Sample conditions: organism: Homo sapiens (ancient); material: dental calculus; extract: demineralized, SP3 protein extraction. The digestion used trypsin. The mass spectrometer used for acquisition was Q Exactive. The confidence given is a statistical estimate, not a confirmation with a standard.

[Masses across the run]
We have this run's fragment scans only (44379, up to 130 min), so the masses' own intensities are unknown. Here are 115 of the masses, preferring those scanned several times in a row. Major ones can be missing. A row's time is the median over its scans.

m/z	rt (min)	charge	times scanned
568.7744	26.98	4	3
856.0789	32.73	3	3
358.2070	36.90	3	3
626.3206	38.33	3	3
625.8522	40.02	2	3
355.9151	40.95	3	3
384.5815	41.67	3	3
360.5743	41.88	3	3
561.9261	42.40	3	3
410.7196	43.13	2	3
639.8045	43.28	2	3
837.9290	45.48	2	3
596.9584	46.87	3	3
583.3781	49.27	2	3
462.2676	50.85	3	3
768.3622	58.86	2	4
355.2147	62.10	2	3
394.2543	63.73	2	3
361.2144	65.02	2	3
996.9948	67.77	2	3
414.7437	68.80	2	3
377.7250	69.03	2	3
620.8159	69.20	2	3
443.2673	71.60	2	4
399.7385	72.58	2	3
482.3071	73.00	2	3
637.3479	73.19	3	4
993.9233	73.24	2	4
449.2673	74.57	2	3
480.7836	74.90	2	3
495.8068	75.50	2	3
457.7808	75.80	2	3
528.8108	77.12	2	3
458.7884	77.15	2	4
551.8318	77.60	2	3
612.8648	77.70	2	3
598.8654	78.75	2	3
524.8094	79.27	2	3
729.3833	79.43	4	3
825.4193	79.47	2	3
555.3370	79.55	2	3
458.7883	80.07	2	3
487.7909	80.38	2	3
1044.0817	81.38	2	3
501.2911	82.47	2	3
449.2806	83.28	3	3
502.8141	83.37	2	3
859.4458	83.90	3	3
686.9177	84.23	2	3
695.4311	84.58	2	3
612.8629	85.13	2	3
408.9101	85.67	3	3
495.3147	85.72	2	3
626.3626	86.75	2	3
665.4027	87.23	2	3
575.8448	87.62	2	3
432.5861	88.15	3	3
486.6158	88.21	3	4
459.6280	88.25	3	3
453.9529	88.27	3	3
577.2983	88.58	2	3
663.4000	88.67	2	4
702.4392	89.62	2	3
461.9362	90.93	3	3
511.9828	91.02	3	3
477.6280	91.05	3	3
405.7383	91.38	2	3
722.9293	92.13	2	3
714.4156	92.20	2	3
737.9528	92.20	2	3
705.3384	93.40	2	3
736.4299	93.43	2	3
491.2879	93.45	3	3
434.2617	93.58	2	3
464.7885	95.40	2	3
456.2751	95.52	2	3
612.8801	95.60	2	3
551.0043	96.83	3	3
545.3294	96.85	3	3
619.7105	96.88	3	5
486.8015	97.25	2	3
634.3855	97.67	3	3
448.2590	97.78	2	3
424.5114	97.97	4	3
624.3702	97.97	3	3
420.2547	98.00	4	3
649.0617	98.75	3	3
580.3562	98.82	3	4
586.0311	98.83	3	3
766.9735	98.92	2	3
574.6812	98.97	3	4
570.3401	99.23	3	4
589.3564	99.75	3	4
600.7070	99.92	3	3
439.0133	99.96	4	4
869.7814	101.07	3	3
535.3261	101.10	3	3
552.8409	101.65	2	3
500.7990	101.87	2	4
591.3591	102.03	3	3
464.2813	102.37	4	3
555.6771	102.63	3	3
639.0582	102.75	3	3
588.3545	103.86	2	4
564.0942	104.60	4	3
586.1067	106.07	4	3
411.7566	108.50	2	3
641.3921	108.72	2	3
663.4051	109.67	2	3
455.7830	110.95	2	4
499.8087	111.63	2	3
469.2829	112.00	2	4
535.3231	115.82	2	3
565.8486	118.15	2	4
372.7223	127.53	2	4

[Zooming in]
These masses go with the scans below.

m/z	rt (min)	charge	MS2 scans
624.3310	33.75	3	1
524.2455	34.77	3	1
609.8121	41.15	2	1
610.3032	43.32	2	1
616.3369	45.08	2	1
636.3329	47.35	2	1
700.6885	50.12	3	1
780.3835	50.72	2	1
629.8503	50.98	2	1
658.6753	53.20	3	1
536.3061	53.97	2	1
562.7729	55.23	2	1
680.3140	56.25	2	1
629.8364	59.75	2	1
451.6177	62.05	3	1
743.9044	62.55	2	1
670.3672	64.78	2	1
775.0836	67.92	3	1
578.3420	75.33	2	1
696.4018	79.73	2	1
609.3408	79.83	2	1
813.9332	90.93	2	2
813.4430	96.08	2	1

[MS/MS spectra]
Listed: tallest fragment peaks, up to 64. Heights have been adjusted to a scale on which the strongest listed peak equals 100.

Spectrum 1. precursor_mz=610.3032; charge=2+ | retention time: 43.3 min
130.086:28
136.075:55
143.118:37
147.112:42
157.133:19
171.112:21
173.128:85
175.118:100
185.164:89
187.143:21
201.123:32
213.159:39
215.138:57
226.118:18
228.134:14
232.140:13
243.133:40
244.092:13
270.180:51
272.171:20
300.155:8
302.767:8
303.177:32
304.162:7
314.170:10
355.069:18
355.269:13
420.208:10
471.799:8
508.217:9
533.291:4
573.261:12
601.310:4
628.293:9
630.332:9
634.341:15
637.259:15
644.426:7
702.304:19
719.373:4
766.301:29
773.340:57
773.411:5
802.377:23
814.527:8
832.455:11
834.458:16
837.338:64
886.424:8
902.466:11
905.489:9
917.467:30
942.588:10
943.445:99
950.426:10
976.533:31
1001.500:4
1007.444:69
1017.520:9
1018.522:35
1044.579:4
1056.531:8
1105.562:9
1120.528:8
Potential peptides:
1. VLGLAQ[Deamidated]EM[Oxidation]ADR 0.99
Marked peaks:
175.118 y1
943.445 y9-CH4SO
185.164 a2
1007.444 y9
837.338 y7
773.340 y7-CH4SO
270.180 b3
213.159 b2
766.301 y6
702.304 y6-CH4SO
637.259 y5
573.261 y5-CH4SO
314.170 internal LAQ[Deamidated]
950.426 y8
508.217 y4
1056.531 y10-CH4SO
886.424 y8-CH4SO
1120.528 y10

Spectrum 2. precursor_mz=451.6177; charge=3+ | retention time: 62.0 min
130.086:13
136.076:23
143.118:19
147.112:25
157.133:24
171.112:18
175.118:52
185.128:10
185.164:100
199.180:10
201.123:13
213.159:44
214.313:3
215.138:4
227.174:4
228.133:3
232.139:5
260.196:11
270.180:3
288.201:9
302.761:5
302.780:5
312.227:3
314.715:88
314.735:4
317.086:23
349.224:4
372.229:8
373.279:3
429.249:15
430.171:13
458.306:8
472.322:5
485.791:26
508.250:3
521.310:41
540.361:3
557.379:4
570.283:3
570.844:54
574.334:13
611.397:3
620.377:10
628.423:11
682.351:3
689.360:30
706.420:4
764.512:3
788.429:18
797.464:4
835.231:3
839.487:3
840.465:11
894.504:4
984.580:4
Potential peptides:
1. IVVALGGN[Deamidated]ALLRR 0.99
Marked peaks:
185.164 a2
314.715 y5++
570.844 y11++
175.118 y1
213.159 b2
521.310 y10++
485.791 y9++
157.133 internal AL-CO
143.118 internal VA-CO
171.112 internal VA
429.249 y8++
840.465 y8-NH3
628.423 y5
620.377 y12++
199.180 internal LL-CO
185.128 internal AL
372.229 y6++
227.174 internal LL
540.361 y4-NH3
228.133 internal LGG
270.180 internal VVA
611.397 y5-NH3
312.227 b3

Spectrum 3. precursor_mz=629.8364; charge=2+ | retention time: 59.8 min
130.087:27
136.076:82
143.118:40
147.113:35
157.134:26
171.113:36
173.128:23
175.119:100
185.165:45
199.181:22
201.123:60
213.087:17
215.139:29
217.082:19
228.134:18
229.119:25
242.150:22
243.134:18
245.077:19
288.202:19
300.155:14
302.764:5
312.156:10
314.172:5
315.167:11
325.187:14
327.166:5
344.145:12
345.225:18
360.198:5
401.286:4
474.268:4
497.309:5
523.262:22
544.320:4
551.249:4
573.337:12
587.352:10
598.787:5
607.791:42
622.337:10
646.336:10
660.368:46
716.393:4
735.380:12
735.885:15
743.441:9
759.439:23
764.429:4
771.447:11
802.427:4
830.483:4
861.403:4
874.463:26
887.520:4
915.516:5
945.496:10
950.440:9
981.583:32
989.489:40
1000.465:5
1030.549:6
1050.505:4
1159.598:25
Potential peptides:
1. VGLDDVSVEGIR 0.99
Marked peaks:
175.119 y1
660.368 y6
989.489 y9
874.463 y8
1159.598 y11
759.439 y7
288.202 y2
345.225 y3
300.155 internal EGI
344.145 internal LDD
573.337 y5
474.268 y4

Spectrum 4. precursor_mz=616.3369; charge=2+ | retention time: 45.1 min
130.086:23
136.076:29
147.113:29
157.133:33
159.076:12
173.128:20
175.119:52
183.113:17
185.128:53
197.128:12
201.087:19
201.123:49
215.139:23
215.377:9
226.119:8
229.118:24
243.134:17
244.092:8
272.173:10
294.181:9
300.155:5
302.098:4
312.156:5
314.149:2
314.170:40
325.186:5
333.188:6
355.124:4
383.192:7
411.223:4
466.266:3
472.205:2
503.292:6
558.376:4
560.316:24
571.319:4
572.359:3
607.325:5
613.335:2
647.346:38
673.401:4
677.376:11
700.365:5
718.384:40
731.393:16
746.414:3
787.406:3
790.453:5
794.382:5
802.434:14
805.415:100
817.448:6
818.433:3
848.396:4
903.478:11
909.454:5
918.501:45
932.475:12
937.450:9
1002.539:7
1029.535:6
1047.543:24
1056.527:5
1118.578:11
Potential peptides:
1. LAELSASGGLGTR 0.99
Marked peaks:
805.415 y9
185.128 b2
175.119 y1
201.123 internal LS
918.501 y10
314.170 b3
718.384 y8
647.346 y7
157.133 a2
1047.543 y11
560.316 y6
215.139 internal EL-CO
173.128 internal LS-CO
201.087 internal AE
183.113 internal LS-H2O
243.134 internal EL
159.076 internal SA
1118.578 y12
503.292 y5
1029.535 y11-H2O
333.188 y3
607.325 precursor-H2O++
787.406 y9-H2O

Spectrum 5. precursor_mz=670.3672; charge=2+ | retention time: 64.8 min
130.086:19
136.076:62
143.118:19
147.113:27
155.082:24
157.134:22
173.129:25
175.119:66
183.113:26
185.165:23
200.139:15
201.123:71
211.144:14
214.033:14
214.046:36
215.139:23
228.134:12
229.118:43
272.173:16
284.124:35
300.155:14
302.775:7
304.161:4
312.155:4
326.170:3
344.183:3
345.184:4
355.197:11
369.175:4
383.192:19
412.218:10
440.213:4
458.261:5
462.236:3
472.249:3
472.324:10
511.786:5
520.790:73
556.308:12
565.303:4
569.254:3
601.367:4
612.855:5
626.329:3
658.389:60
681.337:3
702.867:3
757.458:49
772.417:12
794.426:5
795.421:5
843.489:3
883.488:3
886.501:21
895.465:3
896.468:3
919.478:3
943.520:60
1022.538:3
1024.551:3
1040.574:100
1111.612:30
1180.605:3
Potential peptides:
1. EVAPGEVGELLAR 0.98
Marked peaks:
1040.574 y10
520.790 y10++
201.123 a2
175.119 y1
943.520 y9
658.389 y6
757.458 y7
229.118 b2
284.124 internal PGE
1111.612 y11
155.082 internal PG
886.501 y8
383.192 internal PGEV
300.155 b3
556.308 y11++
472.324 y4
511.786 y10-H2O++
440.213 internal PGEVG
601.367 y5
569.254 internal PGEVGE

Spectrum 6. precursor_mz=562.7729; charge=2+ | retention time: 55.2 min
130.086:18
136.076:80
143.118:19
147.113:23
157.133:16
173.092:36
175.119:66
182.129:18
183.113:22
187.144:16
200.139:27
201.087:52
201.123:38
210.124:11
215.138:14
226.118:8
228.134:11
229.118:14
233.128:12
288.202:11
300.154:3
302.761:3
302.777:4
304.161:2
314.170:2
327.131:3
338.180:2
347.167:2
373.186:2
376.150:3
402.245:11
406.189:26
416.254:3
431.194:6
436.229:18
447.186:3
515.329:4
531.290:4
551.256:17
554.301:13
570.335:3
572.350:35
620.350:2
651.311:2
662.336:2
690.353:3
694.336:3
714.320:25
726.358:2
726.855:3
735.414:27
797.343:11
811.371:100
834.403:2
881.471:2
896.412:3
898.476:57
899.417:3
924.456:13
Potential peptides:
1. AELPYDAW[Trp->Kynurenin]R 0.90
Marked peaks:
811.371 y6
136.076 imm Y
175.119 y1
201.087 b2
173.092 a2
406.189 y6++
714.320 y5
436.229 y3
551.256 y4
924.456 y7
376.150 internal PYD
447.186 internal PYDA
314.170 b3

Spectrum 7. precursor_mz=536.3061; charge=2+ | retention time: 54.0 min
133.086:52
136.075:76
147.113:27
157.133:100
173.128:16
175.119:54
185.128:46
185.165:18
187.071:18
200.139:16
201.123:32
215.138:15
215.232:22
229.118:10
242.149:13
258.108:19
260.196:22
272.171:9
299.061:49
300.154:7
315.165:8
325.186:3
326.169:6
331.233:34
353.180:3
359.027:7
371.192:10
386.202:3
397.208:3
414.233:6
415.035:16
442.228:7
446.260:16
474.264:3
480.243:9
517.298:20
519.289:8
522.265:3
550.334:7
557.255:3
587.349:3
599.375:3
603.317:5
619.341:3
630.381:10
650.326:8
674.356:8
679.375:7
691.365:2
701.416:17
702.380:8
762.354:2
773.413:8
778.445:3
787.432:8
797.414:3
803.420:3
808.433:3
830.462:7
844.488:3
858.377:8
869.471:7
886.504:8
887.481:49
Potential peptides:
1. ALGEALAN[Deamidated]AKI 0.99
Marked peaks:
157.133 a2
887.481 y9
185.128 b2
331.233 y3
260.196 y2
517.298 y5
258.108 internal GEA
701.416 y7
446.260 y4
242.149 b3
371.192 b4
630.381 y6
315.165 internal N[Deamidated]AK
442.228 b5
830.462 y8
869.471 y9-H2O
300.154 internal LGE
414.233 a5
386.202 internal AN[Deamidated]AK
353.180 b4-H2O

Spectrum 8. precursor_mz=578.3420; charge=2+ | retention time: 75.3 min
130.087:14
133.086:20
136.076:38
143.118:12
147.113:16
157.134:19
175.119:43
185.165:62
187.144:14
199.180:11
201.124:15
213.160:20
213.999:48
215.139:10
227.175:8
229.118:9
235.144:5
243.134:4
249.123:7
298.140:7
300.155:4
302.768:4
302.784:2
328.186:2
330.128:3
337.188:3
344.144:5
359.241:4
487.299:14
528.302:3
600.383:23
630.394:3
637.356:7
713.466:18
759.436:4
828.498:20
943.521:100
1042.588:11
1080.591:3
Potential peptides:
1. LVDDLLQLAR 0.99
Marked peaks:
943.521 y8
185.165 a2
175.119 y1
600.383 y5
213.160 b2
828.498 y7
713.466 y6
201.124 internal DL-CO
487.299 y4
199.180 internal LL-CO
1042.588 y9
229.118 internal DL
227.175 internal LL
344.144 internal DDL
359.241 y3
330.128 internal VDD
328.186 b3

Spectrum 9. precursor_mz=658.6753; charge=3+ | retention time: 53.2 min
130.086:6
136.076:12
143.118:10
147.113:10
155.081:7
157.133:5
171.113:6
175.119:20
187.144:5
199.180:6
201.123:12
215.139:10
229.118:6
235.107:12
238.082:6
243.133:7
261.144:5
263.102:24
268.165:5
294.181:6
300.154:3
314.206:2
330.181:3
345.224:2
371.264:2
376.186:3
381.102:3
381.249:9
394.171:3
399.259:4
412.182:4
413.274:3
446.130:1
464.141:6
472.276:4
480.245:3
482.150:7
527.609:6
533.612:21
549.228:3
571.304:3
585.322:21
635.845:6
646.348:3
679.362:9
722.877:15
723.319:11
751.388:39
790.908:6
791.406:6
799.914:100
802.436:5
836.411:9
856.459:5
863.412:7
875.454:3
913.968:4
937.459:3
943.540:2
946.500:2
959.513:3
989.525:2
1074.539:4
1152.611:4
Potential peptides:
1. FDLPGSSTPEGSVGGGVVRR 0.99
Marked peaks:
799.914 y17++
751.388 y16++
263.102 b2
533.612 y17+++
585.322 y12++
175.119 y1
722.877 y15++
235.107 a2
201.123 internal DL-CO
679.362 y14++
155.081 internal PG
791.406 y17-NH3++
635.845 y13++
790.908 y17-H2O++
229.118 internal DL
268.165 internal LPG
856.459 y18++
472.276 y10++
1152.611 y12-NH3
913.968 y19++
376.186 b3
571.304 y18+++
943.540 y10

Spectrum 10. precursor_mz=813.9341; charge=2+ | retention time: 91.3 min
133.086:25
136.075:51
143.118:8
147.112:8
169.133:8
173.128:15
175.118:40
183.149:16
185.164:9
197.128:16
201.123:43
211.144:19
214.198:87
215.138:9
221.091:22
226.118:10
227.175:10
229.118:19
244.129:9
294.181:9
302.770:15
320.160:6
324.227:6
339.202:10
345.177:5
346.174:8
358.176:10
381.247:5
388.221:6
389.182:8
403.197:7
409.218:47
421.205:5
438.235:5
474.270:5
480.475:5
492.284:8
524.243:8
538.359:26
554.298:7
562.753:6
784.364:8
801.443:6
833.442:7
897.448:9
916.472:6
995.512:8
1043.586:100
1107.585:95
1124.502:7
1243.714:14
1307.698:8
Potential peptides:
1. YGVSLPLILM[Oxidation]N[Deamidated]SFR 0.99
Marked peaks:
1043.586 y9-CH4SO
1107.585 y9
136.075 imm Y
409.218 y3
175.118 y1
221.091 b2
226.118 internal GVS-H2O
244.129 internal GVS
897.448 y7
389.182 b4-H2O
1307.698 y11
784.364 y6
524.243 y4
554.298 y9++
320.160 b3
324.227 internal LPL

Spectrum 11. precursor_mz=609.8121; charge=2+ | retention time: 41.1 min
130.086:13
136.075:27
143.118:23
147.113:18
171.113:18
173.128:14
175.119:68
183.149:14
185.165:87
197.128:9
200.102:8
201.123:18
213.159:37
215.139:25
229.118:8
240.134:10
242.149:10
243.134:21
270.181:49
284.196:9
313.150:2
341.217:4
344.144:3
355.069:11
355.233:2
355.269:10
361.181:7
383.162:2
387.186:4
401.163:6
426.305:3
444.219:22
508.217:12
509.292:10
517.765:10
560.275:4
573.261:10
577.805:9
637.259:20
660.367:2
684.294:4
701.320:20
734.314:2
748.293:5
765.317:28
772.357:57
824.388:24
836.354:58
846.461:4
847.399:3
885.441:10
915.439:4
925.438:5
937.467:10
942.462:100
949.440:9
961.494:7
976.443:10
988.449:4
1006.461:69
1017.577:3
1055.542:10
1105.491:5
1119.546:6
Compared with scan 1, this peptide measures about 0.98 Da lighter. The peaks in common include that scan's b2, b3, y1, y4 and y5. Moved by the same mass: that scan's y6 to 765.317, y7 to 836.354, y8 to 949.440, y9 to 1006.461, y10 to 1119.546.
Potential peptides:
1. VLGLAQEM[Oxidation]ADR 0.99
Marked peaks:
942.462 y9-CH4SO
185.165 a2
1006.461 y9
175.119 y1
836.354 y7
772.357 y7-CH4SO
270.181 b3
213.159 b2
765.317 y6
143.118 internal LG-CO
444.219 y4-CH4SO
701.320 y6-CH4SO
637.259 y5
171.113 internal LG
508.217 y4
242.149 internal GLA
573.261 y5-CH4SO
885.441 y8-CH4SO
1055.542 y10-CH4SO
949.440 y8
284.196 internal LGL
200.102 internal AQ
361.181 y3
1119.546 y10
748.293 y6-NH3
988.449 y9-H2O
560.275 y10++
355.233 internal LGLA
383.162 y6++

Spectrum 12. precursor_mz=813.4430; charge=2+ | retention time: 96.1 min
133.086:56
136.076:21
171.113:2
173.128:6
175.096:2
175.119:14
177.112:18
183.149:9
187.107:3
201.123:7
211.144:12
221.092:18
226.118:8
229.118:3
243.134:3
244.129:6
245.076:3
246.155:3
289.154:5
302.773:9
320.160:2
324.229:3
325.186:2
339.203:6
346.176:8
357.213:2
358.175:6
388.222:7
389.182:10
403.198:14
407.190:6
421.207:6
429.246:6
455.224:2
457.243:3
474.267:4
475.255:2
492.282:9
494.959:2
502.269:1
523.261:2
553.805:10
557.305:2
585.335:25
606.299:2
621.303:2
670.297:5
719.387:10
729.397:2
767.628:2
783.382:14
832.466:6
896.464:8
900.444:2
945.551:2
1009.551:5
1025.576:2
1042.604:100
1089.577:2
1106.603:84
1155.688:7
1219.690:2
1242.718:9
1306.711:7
Against scan 10, the neutral mass is about 0.98 Da lighter. Shared peaks include scan 10's b2, b3 and y1. Shifted by that mass, divided by the ion's charge: that scan's y4 to 523.261, y6 to 783.382, y7 to 896.464, y9 to 1106.603, y9++ to 553.805.
Potential peptides:
1. YGVSLPLILM[Oxidation]NSFR 0.99
Marked peaks:
1042.604 y9-CH4SO
1106.603 y9
136.076 imm Y
221.092 b2
175.119 y1
783.382 y6
389.182 b4-H2O
553.805 y9++
719.387 y6-CH4SO
1242.718 y11-CH4SO
896.464 y7
226.118 internal GVS-H2O
1306.711 y11
1155.688 y10-CH4SO
832.466 y7-CH4SO
407.190 b4
244.129 internal GVS
670.297 y5
1009.551 y8
324.229 internal LPL
1219.690 y10
945.551 y8-CH4SO
320.160 b3
523.261 y4
1089.577 y9-NH3
606.299 y5-CH4SO
357.213 internal GVSL
502.269 b5-H2O

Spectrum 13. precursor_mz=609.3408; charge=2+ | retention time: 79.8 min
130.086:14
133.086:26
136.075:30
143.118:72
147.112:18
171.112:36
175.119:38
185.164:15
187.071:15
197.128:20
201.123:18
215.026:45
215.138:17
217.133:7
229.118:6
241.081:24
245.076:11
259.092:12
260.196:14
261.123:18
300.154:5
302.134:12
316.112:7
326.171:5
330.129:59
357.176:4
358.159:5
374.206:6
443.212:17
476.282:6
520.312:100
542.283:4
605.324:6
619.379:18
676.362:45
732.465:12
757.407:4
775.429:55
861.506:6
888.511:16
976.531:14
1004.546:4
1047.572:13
Potential peptides:
1. GLADELVPYLK 0.99
Marked peaks:
520.312 y4
143.118 a2
171.112 b2
136.075 imm Y
147.112 y1
619.379 y5
976.531 y8
130.086 y1-NH3
260.196 y2
1047.572 y9
732.465 y6
316.112 internal ADE
374.206 internal PYL
861.506 y7
300.154 internal LAD
358.159 internal DEL
357.176 b4

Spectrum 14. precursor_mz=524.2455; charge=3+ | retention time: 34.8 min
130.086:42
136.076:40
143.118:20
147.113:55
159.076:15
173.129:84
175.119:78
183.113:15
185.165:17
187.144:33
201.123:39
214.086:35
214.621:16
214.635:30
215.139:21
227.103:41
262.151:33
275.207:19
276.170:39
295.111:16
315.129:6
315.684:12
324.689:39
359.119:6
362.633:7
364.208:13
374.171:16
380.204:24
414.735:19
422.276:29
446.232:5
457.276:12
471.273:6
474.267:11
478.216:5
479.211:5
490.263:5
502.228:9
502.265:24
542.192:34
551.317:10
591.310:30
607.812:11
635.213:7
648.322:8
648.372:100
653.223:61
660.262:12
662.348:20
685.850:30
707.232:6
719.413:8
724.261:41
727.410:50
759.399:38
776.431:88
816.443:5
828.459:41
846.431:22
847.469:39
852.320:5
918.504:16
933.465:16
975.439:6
Potential peptides:
1. FM[Oxidation]DDQAAGAPEFKK 0.99
Marked peaks:
648.372 y5
776.431 y7
653.223 b5
147.113 y1
130.086 y1-NH3
724.261 b6
847.469 y8
324.689 y5++
759.399 y7-NH3
422.276 y3
502.265 internal PEFK
380.204 y7-NH3++
275.207 y2
374.171 internal PEF
918.504 y9
295.111 b2
660.262 b6-CH4SO
315.684 y5-H2O++
551.317 y4
719.413 y6
635.213 b5-H2O
315.129 internal DQA
359.119 internal DDQ
707.232 b6-NH3
852.320 b8

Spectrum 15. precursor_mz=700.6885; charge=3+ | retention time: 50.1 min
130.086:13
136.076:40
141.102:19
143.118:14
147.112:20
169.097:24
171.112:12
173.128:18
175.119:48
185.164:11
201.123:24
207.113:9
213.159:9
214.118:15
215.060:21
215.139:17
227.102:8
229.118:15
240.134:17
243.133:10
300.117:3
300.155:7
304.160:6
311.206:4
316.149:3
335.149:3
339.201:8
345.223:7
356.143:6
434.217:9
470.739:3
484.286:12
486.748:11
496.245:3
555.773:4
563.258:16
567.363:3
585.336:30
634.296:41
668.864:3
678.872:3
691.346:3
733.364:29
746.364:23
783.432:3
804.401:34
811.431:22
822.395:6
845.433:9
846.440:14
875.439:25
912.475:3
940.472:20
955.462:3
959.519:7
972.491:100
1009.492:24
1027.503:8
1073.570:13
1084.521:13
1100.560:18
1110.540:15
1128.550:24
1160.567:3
Potential peptides:
1. VRIDTPEESTPAAVAEVC[Carbamidomethyl]R 0.99
Marked peaks:
972.491 y9
175.119 y1
634.296 y5
804.401 y7
585.336 b5
733.364 y6
875.439 y8
169.097 internal PA
1128.550 b10
201.123 internal ID-CO
1009.492 b9-H2O
811.431 b7
940.472 b8
141.102 internal PA-CO
1100.560 a10
240.134 internal PAA
563.258 y4
229.118 internal ID
1110.540 b10-H2O
143.118 internal AV-CO
484.286 b4
171.112 internal AV
486.748 y9++
434.217 y3
1027.503 b9
227.102 internal PE
339.201 internal PAAV
300.155 internal VAE
356.143 internal PEE
555.773 b10-H2O++
783.432 a7
470.739 b8++
1160.567 y11
335.149 y2
955.462 y9-NH3
912.475 a8

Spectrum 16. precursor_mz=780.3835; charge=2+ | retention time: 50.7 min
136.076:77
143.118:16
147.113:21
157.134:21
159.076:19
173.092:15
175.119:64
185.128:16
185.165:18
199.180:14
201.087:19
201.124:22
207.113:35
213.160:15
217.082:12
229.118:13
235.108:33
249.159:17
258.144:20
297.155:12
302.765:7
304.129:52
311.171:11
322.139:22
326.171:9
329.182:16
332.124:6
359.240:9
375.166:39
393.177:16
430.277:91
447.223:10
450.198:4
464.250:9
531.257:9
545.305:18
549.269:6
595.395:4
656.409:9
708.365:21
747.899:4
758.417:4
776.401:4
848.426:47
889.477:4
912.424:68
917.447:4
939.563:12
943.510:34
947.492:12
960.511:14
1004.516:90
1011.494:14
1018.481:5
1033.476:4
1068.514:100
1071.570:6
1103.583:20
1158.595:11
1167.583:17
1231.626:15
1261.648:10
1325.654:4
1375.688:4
Potential peptides:
1. AYSAVGVGM[Oxidation]YDALAR 0.99
Marked peaks:
1068.514 y10
430.277 y4
1004.516 y10-CH4SO
136.076 imm Y
912.424 y8
175.119 y1
304.129 b3-H2O
848.426 y8-CH4SO
375.166 b4-H2O
207.113 a2
235.108 b2
322.139 b3
157.134 internal AL-CO
708.365 y6
258.144 internal SAV
1103.583 y11-CH4SO
159.076 internal SA
545.305 y5
1167.583 y11
185.128 internal AL
393.177 b4
1011.494 y9
947.492 y9-CH4SO
1261.648 y13-CH4SO
359.240 y3
531.257 b6-H2O
549.269 b6
1325.654 y13

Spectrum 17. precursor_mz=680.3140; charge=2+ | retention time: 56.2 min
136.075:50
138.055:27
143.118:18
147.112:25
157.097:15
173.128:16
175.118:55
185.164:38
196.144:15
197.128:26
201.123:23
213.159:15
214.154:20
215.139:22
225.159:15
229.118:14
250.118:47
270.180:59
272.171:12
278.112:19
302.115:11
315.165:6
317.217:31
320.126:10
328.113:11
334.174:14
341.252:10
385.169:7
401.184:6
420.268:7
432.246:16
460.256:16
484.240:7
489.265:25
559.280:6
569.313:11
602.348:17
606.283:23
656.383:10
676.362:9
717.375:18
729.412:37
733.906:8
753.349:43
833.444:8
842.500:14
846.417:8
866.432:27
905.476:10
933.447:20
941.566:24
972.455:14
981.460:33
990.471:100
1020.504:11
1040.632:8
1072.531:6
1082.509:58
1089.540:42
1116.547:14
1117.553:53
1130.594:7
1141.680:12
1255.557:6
Potential peptides:
1. NYTDIFSSAGER 0.99
Marked peaks:
1082.509 y10
175.118 y1
136.075 imm Y
250.118 a2
753.349 y7
981.460 y9
866.432 y8
606.283 y6
278.112 b2

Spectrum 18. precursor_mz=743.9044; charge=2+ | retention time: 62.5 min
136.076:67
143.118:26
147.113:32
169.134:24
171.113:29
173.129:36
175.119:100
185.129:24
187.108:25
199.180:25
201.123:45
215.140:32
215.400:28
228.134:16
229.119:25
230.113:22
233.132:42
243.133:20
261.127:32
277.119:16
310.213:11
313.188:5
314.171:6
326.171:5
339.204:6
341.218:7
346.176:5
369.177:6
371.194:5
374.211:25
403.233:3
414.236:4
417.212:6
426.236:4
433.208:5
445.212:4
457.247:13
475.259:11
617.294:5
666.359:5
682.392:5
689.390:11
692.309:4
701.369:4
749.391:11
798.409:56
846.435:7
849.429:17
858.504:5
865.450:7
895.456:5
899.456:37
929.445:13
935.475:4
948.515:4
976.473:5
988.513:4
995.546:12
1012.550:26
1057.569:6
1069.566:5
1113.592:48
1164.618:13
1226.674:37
Potential peptides:
1. M[Oxidation]ILTLTPNPSLDR 0.99
Marked peaks:
175.119 y1
798.409 y7
1113.592 y10
233.132 a2
899.456 y8
1226.674 y11
261.127 b2
1012.550 y9
374.211 b3
457.247 b4-H2O
310.213 b3-CH4SO
475.259 b4
689.390 b6
426.236 internal LTPN
403.233 y3

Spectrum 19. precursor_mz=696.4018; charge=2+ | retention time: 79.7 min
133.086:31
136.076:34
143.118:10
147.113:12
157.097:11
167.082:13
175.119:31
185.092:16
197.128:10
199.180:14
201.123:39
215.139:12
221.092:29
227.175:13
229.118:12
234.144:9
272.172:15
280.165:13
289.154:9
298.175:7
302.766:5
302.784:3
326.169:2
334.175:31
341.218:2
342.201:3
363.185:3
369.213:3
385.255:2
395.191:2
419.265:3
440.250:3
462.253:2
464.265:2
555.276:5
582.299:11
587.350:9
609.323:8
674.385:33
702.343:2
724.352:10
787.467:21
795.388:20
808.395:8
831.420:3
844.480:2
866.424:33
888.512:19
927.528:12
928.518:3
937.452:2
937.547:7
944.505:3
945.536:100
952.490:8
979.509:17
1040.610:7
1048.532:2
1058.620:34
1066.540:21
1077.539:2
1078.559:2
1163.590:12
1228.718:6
Potential peptides:
1. YGLLGTLSTTLPR 0.99
Marked peaks:
945.536 y9
201.123 internal LS
1058.620 y10
136.076 imm Y
674.385 y6
175.119 y1
334.175 b3
221.092 b2
787.467 y7
888.512 y8
272.172 y2
199.180 internal LL-CO
227.175 internal LL
927.528 y9-H2O
215.139 internal TL
197.128 internal TL-H2O
587.350 y5
1040.610 y10-H2O
1228.718 y12
341.218 internal GLLG
385.255 y3
464.265 y9-H2O++

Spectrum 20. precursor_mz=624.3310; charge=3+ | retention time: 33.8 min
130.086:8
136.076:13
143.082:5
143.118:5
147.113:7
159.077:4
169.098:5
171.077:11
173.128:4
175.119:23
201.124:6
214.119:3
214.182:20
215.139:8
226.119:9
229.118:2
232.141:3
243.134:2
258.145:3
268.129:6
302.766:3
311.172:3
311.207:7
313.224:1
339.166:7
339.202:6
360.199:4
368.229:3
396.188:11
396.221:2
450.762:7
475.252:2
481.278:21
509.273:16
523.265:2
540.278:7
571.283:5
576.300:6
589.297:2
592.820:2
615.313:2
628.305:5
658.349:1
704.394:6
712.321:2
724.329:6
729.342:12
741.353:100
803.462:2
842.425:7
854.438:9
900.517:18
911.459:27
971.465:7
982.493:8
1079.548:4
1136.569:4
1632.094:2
Potential peptides:
1. KALEGDDIEPVKTAQEK 0.99
Marked peaks:
481.278 b5-H2O
900.517 y8
729.342 b7
130.086 y1-NH3
147.113 y1
450.762 y8++
842.425 b8
971.465 b9
576.300 y5
704.394 y6
258.145 y2-H2O
803.462 y7
475.252 y4
712.321 b7-NH3
313.224 b3

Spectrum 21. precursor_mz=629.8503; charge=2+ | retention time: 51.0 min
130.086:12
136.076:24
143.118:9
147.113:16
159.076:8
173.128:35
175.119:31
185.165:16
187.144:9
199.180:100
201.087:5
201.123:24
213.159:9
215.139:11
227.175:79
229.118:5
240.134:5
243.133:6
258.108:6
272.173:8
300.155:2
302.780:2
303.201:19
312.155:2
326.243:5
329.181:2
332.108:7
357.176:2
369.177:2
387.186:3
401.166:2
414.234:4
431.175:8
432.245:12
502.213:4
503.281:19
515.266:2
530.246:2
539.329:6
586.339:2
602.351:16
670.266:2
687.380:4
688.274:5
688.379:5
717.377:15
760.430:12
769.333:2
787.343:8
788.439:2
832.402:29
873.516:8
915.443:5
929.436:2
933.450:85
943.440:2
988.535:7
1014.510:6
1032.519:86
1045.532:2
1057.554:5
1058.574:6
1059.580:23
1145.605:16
Potential peptides:
1. ILVTDDVAEGVK 0.99
Marked peaks:
199.180 a2
1032.519 y10
933.450 y9
227.175 b2
832.402 y8
303.201 y3
503.281 y5
147.113 y1
1145.605 y11
185.165 internal LV-CO
602.351 y6
717.377 y7
130.086 y1-NH3
432.245 y4
213.159 internal LV
431.175 internal VTDD
332.108 internal TDD
258.108 internal AEG
1014.510 y10-H2O
326.243 b3
915.443 y9-H2O
201.087 internal AE
414.234 y4-H2O
300.155 internal VAE
401.166 internal DDVA
357.176 internal VAEG
Probably mixed in: TVADISNATVLR [z=2] - y1 175.119, b2 201.123, b4 387.186, y7 760.430, y8 873.516, y9 988.535, y10 1059.580

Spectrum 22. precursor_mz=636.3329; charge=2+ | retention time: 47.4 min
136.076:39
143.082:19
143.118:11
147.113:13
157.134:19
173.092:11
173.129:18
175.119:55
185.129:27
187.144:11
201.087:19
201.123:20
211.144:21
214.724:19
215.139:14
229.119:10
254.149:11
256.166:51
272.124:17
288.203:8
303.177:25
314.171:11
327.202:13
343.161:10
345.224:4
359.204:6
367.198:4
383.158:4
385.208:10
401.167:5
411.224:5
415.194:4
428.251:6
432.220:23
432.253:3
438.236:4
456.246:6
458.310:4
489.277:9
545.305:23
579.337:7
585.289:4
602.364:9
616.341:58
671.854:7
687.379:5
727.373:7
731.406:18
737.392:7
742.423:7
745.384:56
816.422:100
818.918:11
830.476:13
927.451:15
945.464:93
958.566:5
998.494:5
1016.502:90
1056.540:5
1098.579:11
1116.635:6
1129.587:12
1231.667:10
Potential peptides:
1. AALAEAEAIEGAR 0.99
Marked peaks:
816.422 y8
945.464 y9
1016.502 y10
616.341 y6
745.384 y7
175.119 y1
256.166 b3
185.129 internal AL
303.177 y3
432.220 y4
545.305 y5
201.087 internal AE
157.134 internal AL-CO
143.082 b2
272.124 internal AEA
927.451 y9-H2O
327.202 b4
1129.587 y11
173.092 internal AE-CO
314.171 internal LAE
385.208 internal ALAE
456.246 b5
428.251 a5
401.167 internal AEAE
998.494 y10-H2O
438.236 b5-H2O
415.194 y4-NH3

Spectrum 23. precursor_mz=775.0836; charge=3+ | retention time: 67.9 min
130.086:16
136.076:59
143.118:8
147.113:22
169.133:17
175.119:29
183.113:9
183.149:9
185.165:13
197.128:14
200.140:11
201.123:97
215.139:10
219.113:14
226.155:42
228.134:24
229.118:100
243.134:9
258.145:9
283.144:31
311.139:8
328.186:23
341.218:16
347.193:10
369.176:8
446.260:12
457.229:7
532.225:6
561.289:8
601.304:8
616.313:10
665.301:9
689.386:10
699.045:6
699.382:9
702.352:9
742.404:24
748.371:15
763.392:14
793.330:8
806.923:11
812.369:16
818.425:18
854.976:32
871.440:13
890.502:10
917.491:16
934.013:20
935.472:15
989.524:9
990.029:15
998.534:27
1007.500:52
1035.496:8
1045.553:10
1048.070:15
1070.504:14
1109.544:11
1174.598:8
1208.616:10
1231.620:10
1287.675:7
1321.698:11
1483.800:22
Potential peptides:
1. DLVESAPKPVLEQVEKDVAEK 0.99
Marked peaks:
229.118 b2
201.123 a2
226.155 internal PK
854.976 y15++
998.534 y18++
742.404 y13++
228.134 internal QV
328.186 b3
1483.800 y13
147.113 y1
934.013 y17++
818.425 y7
169.133 internal PV-CO
130.086 y1-NH3
917.491 y8
990.029 y18-NH3++
1048.070 y19++
197.128 internal PV
446.260 y4
200.140 internal QV-CO
890.502 y16++
347.193 y3
215.139 internal LE-CO
1045.553 y9
689.386 y6
699.382 y19+++ isotope
243.134 internal LE
258.145 y2-H2O
989.524 y18-H2O++
561.289 y5
1174.598 y10
1287.675 y11
457.229 b4
699.045 y19+++

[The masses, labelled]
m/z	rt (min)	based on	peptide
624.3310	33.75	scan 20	KALEGDDIEPVKTAQEK
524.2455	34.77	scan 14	FM[Oxidation]DDQAAGAPEFKK
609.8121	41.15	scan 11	VLGLAQEM[Oxidation]ADR
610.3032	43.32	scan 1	VLGLAQ[Deamidated]EM[Oxidation]ADR
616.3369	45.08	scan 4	LAELSASGGLGTR
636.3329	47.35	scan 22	AALAEAEAIEGAR
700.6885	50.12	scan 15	VRIDTPEESTPAAVAEVC[Carbamidomethyl]R
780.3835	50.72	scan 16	AYSAVGVGM[Oxidation]YDALAR
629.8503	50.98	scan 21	ILVTDDVAEGVK
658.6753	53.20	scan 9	FDLPGSSTPEGSVGGGVVRR
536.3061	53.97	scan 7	ALGEALAN[Deamidated]AKI
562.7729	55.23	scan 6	AELPYDAW[Trp->Kynurenin]R
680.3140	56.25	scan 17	NYTDIFSSAGER
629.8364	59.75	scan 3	VGLDDVSVEGIR
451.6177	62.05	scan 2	IVVALGGN[Deamidated]ALLRR
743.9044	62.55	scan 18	M[Oxidation]ILTLTPNPSLDR
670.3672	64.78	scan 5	EVAPGEVGELLAR
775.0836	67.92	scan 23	DLVESAPKPVLEQVEKDVAEK
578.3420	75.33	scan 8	LVDDLLQLAR
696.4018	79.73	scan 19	YGLLGTLSTTLPR
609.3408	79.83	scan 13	GLADELVPYLK
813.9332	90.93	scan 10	YGVSLPLILM[Oxidation]N[Deamidated]SFR
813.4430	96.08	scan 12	YGVSLPLILM[Oxidation]NSFR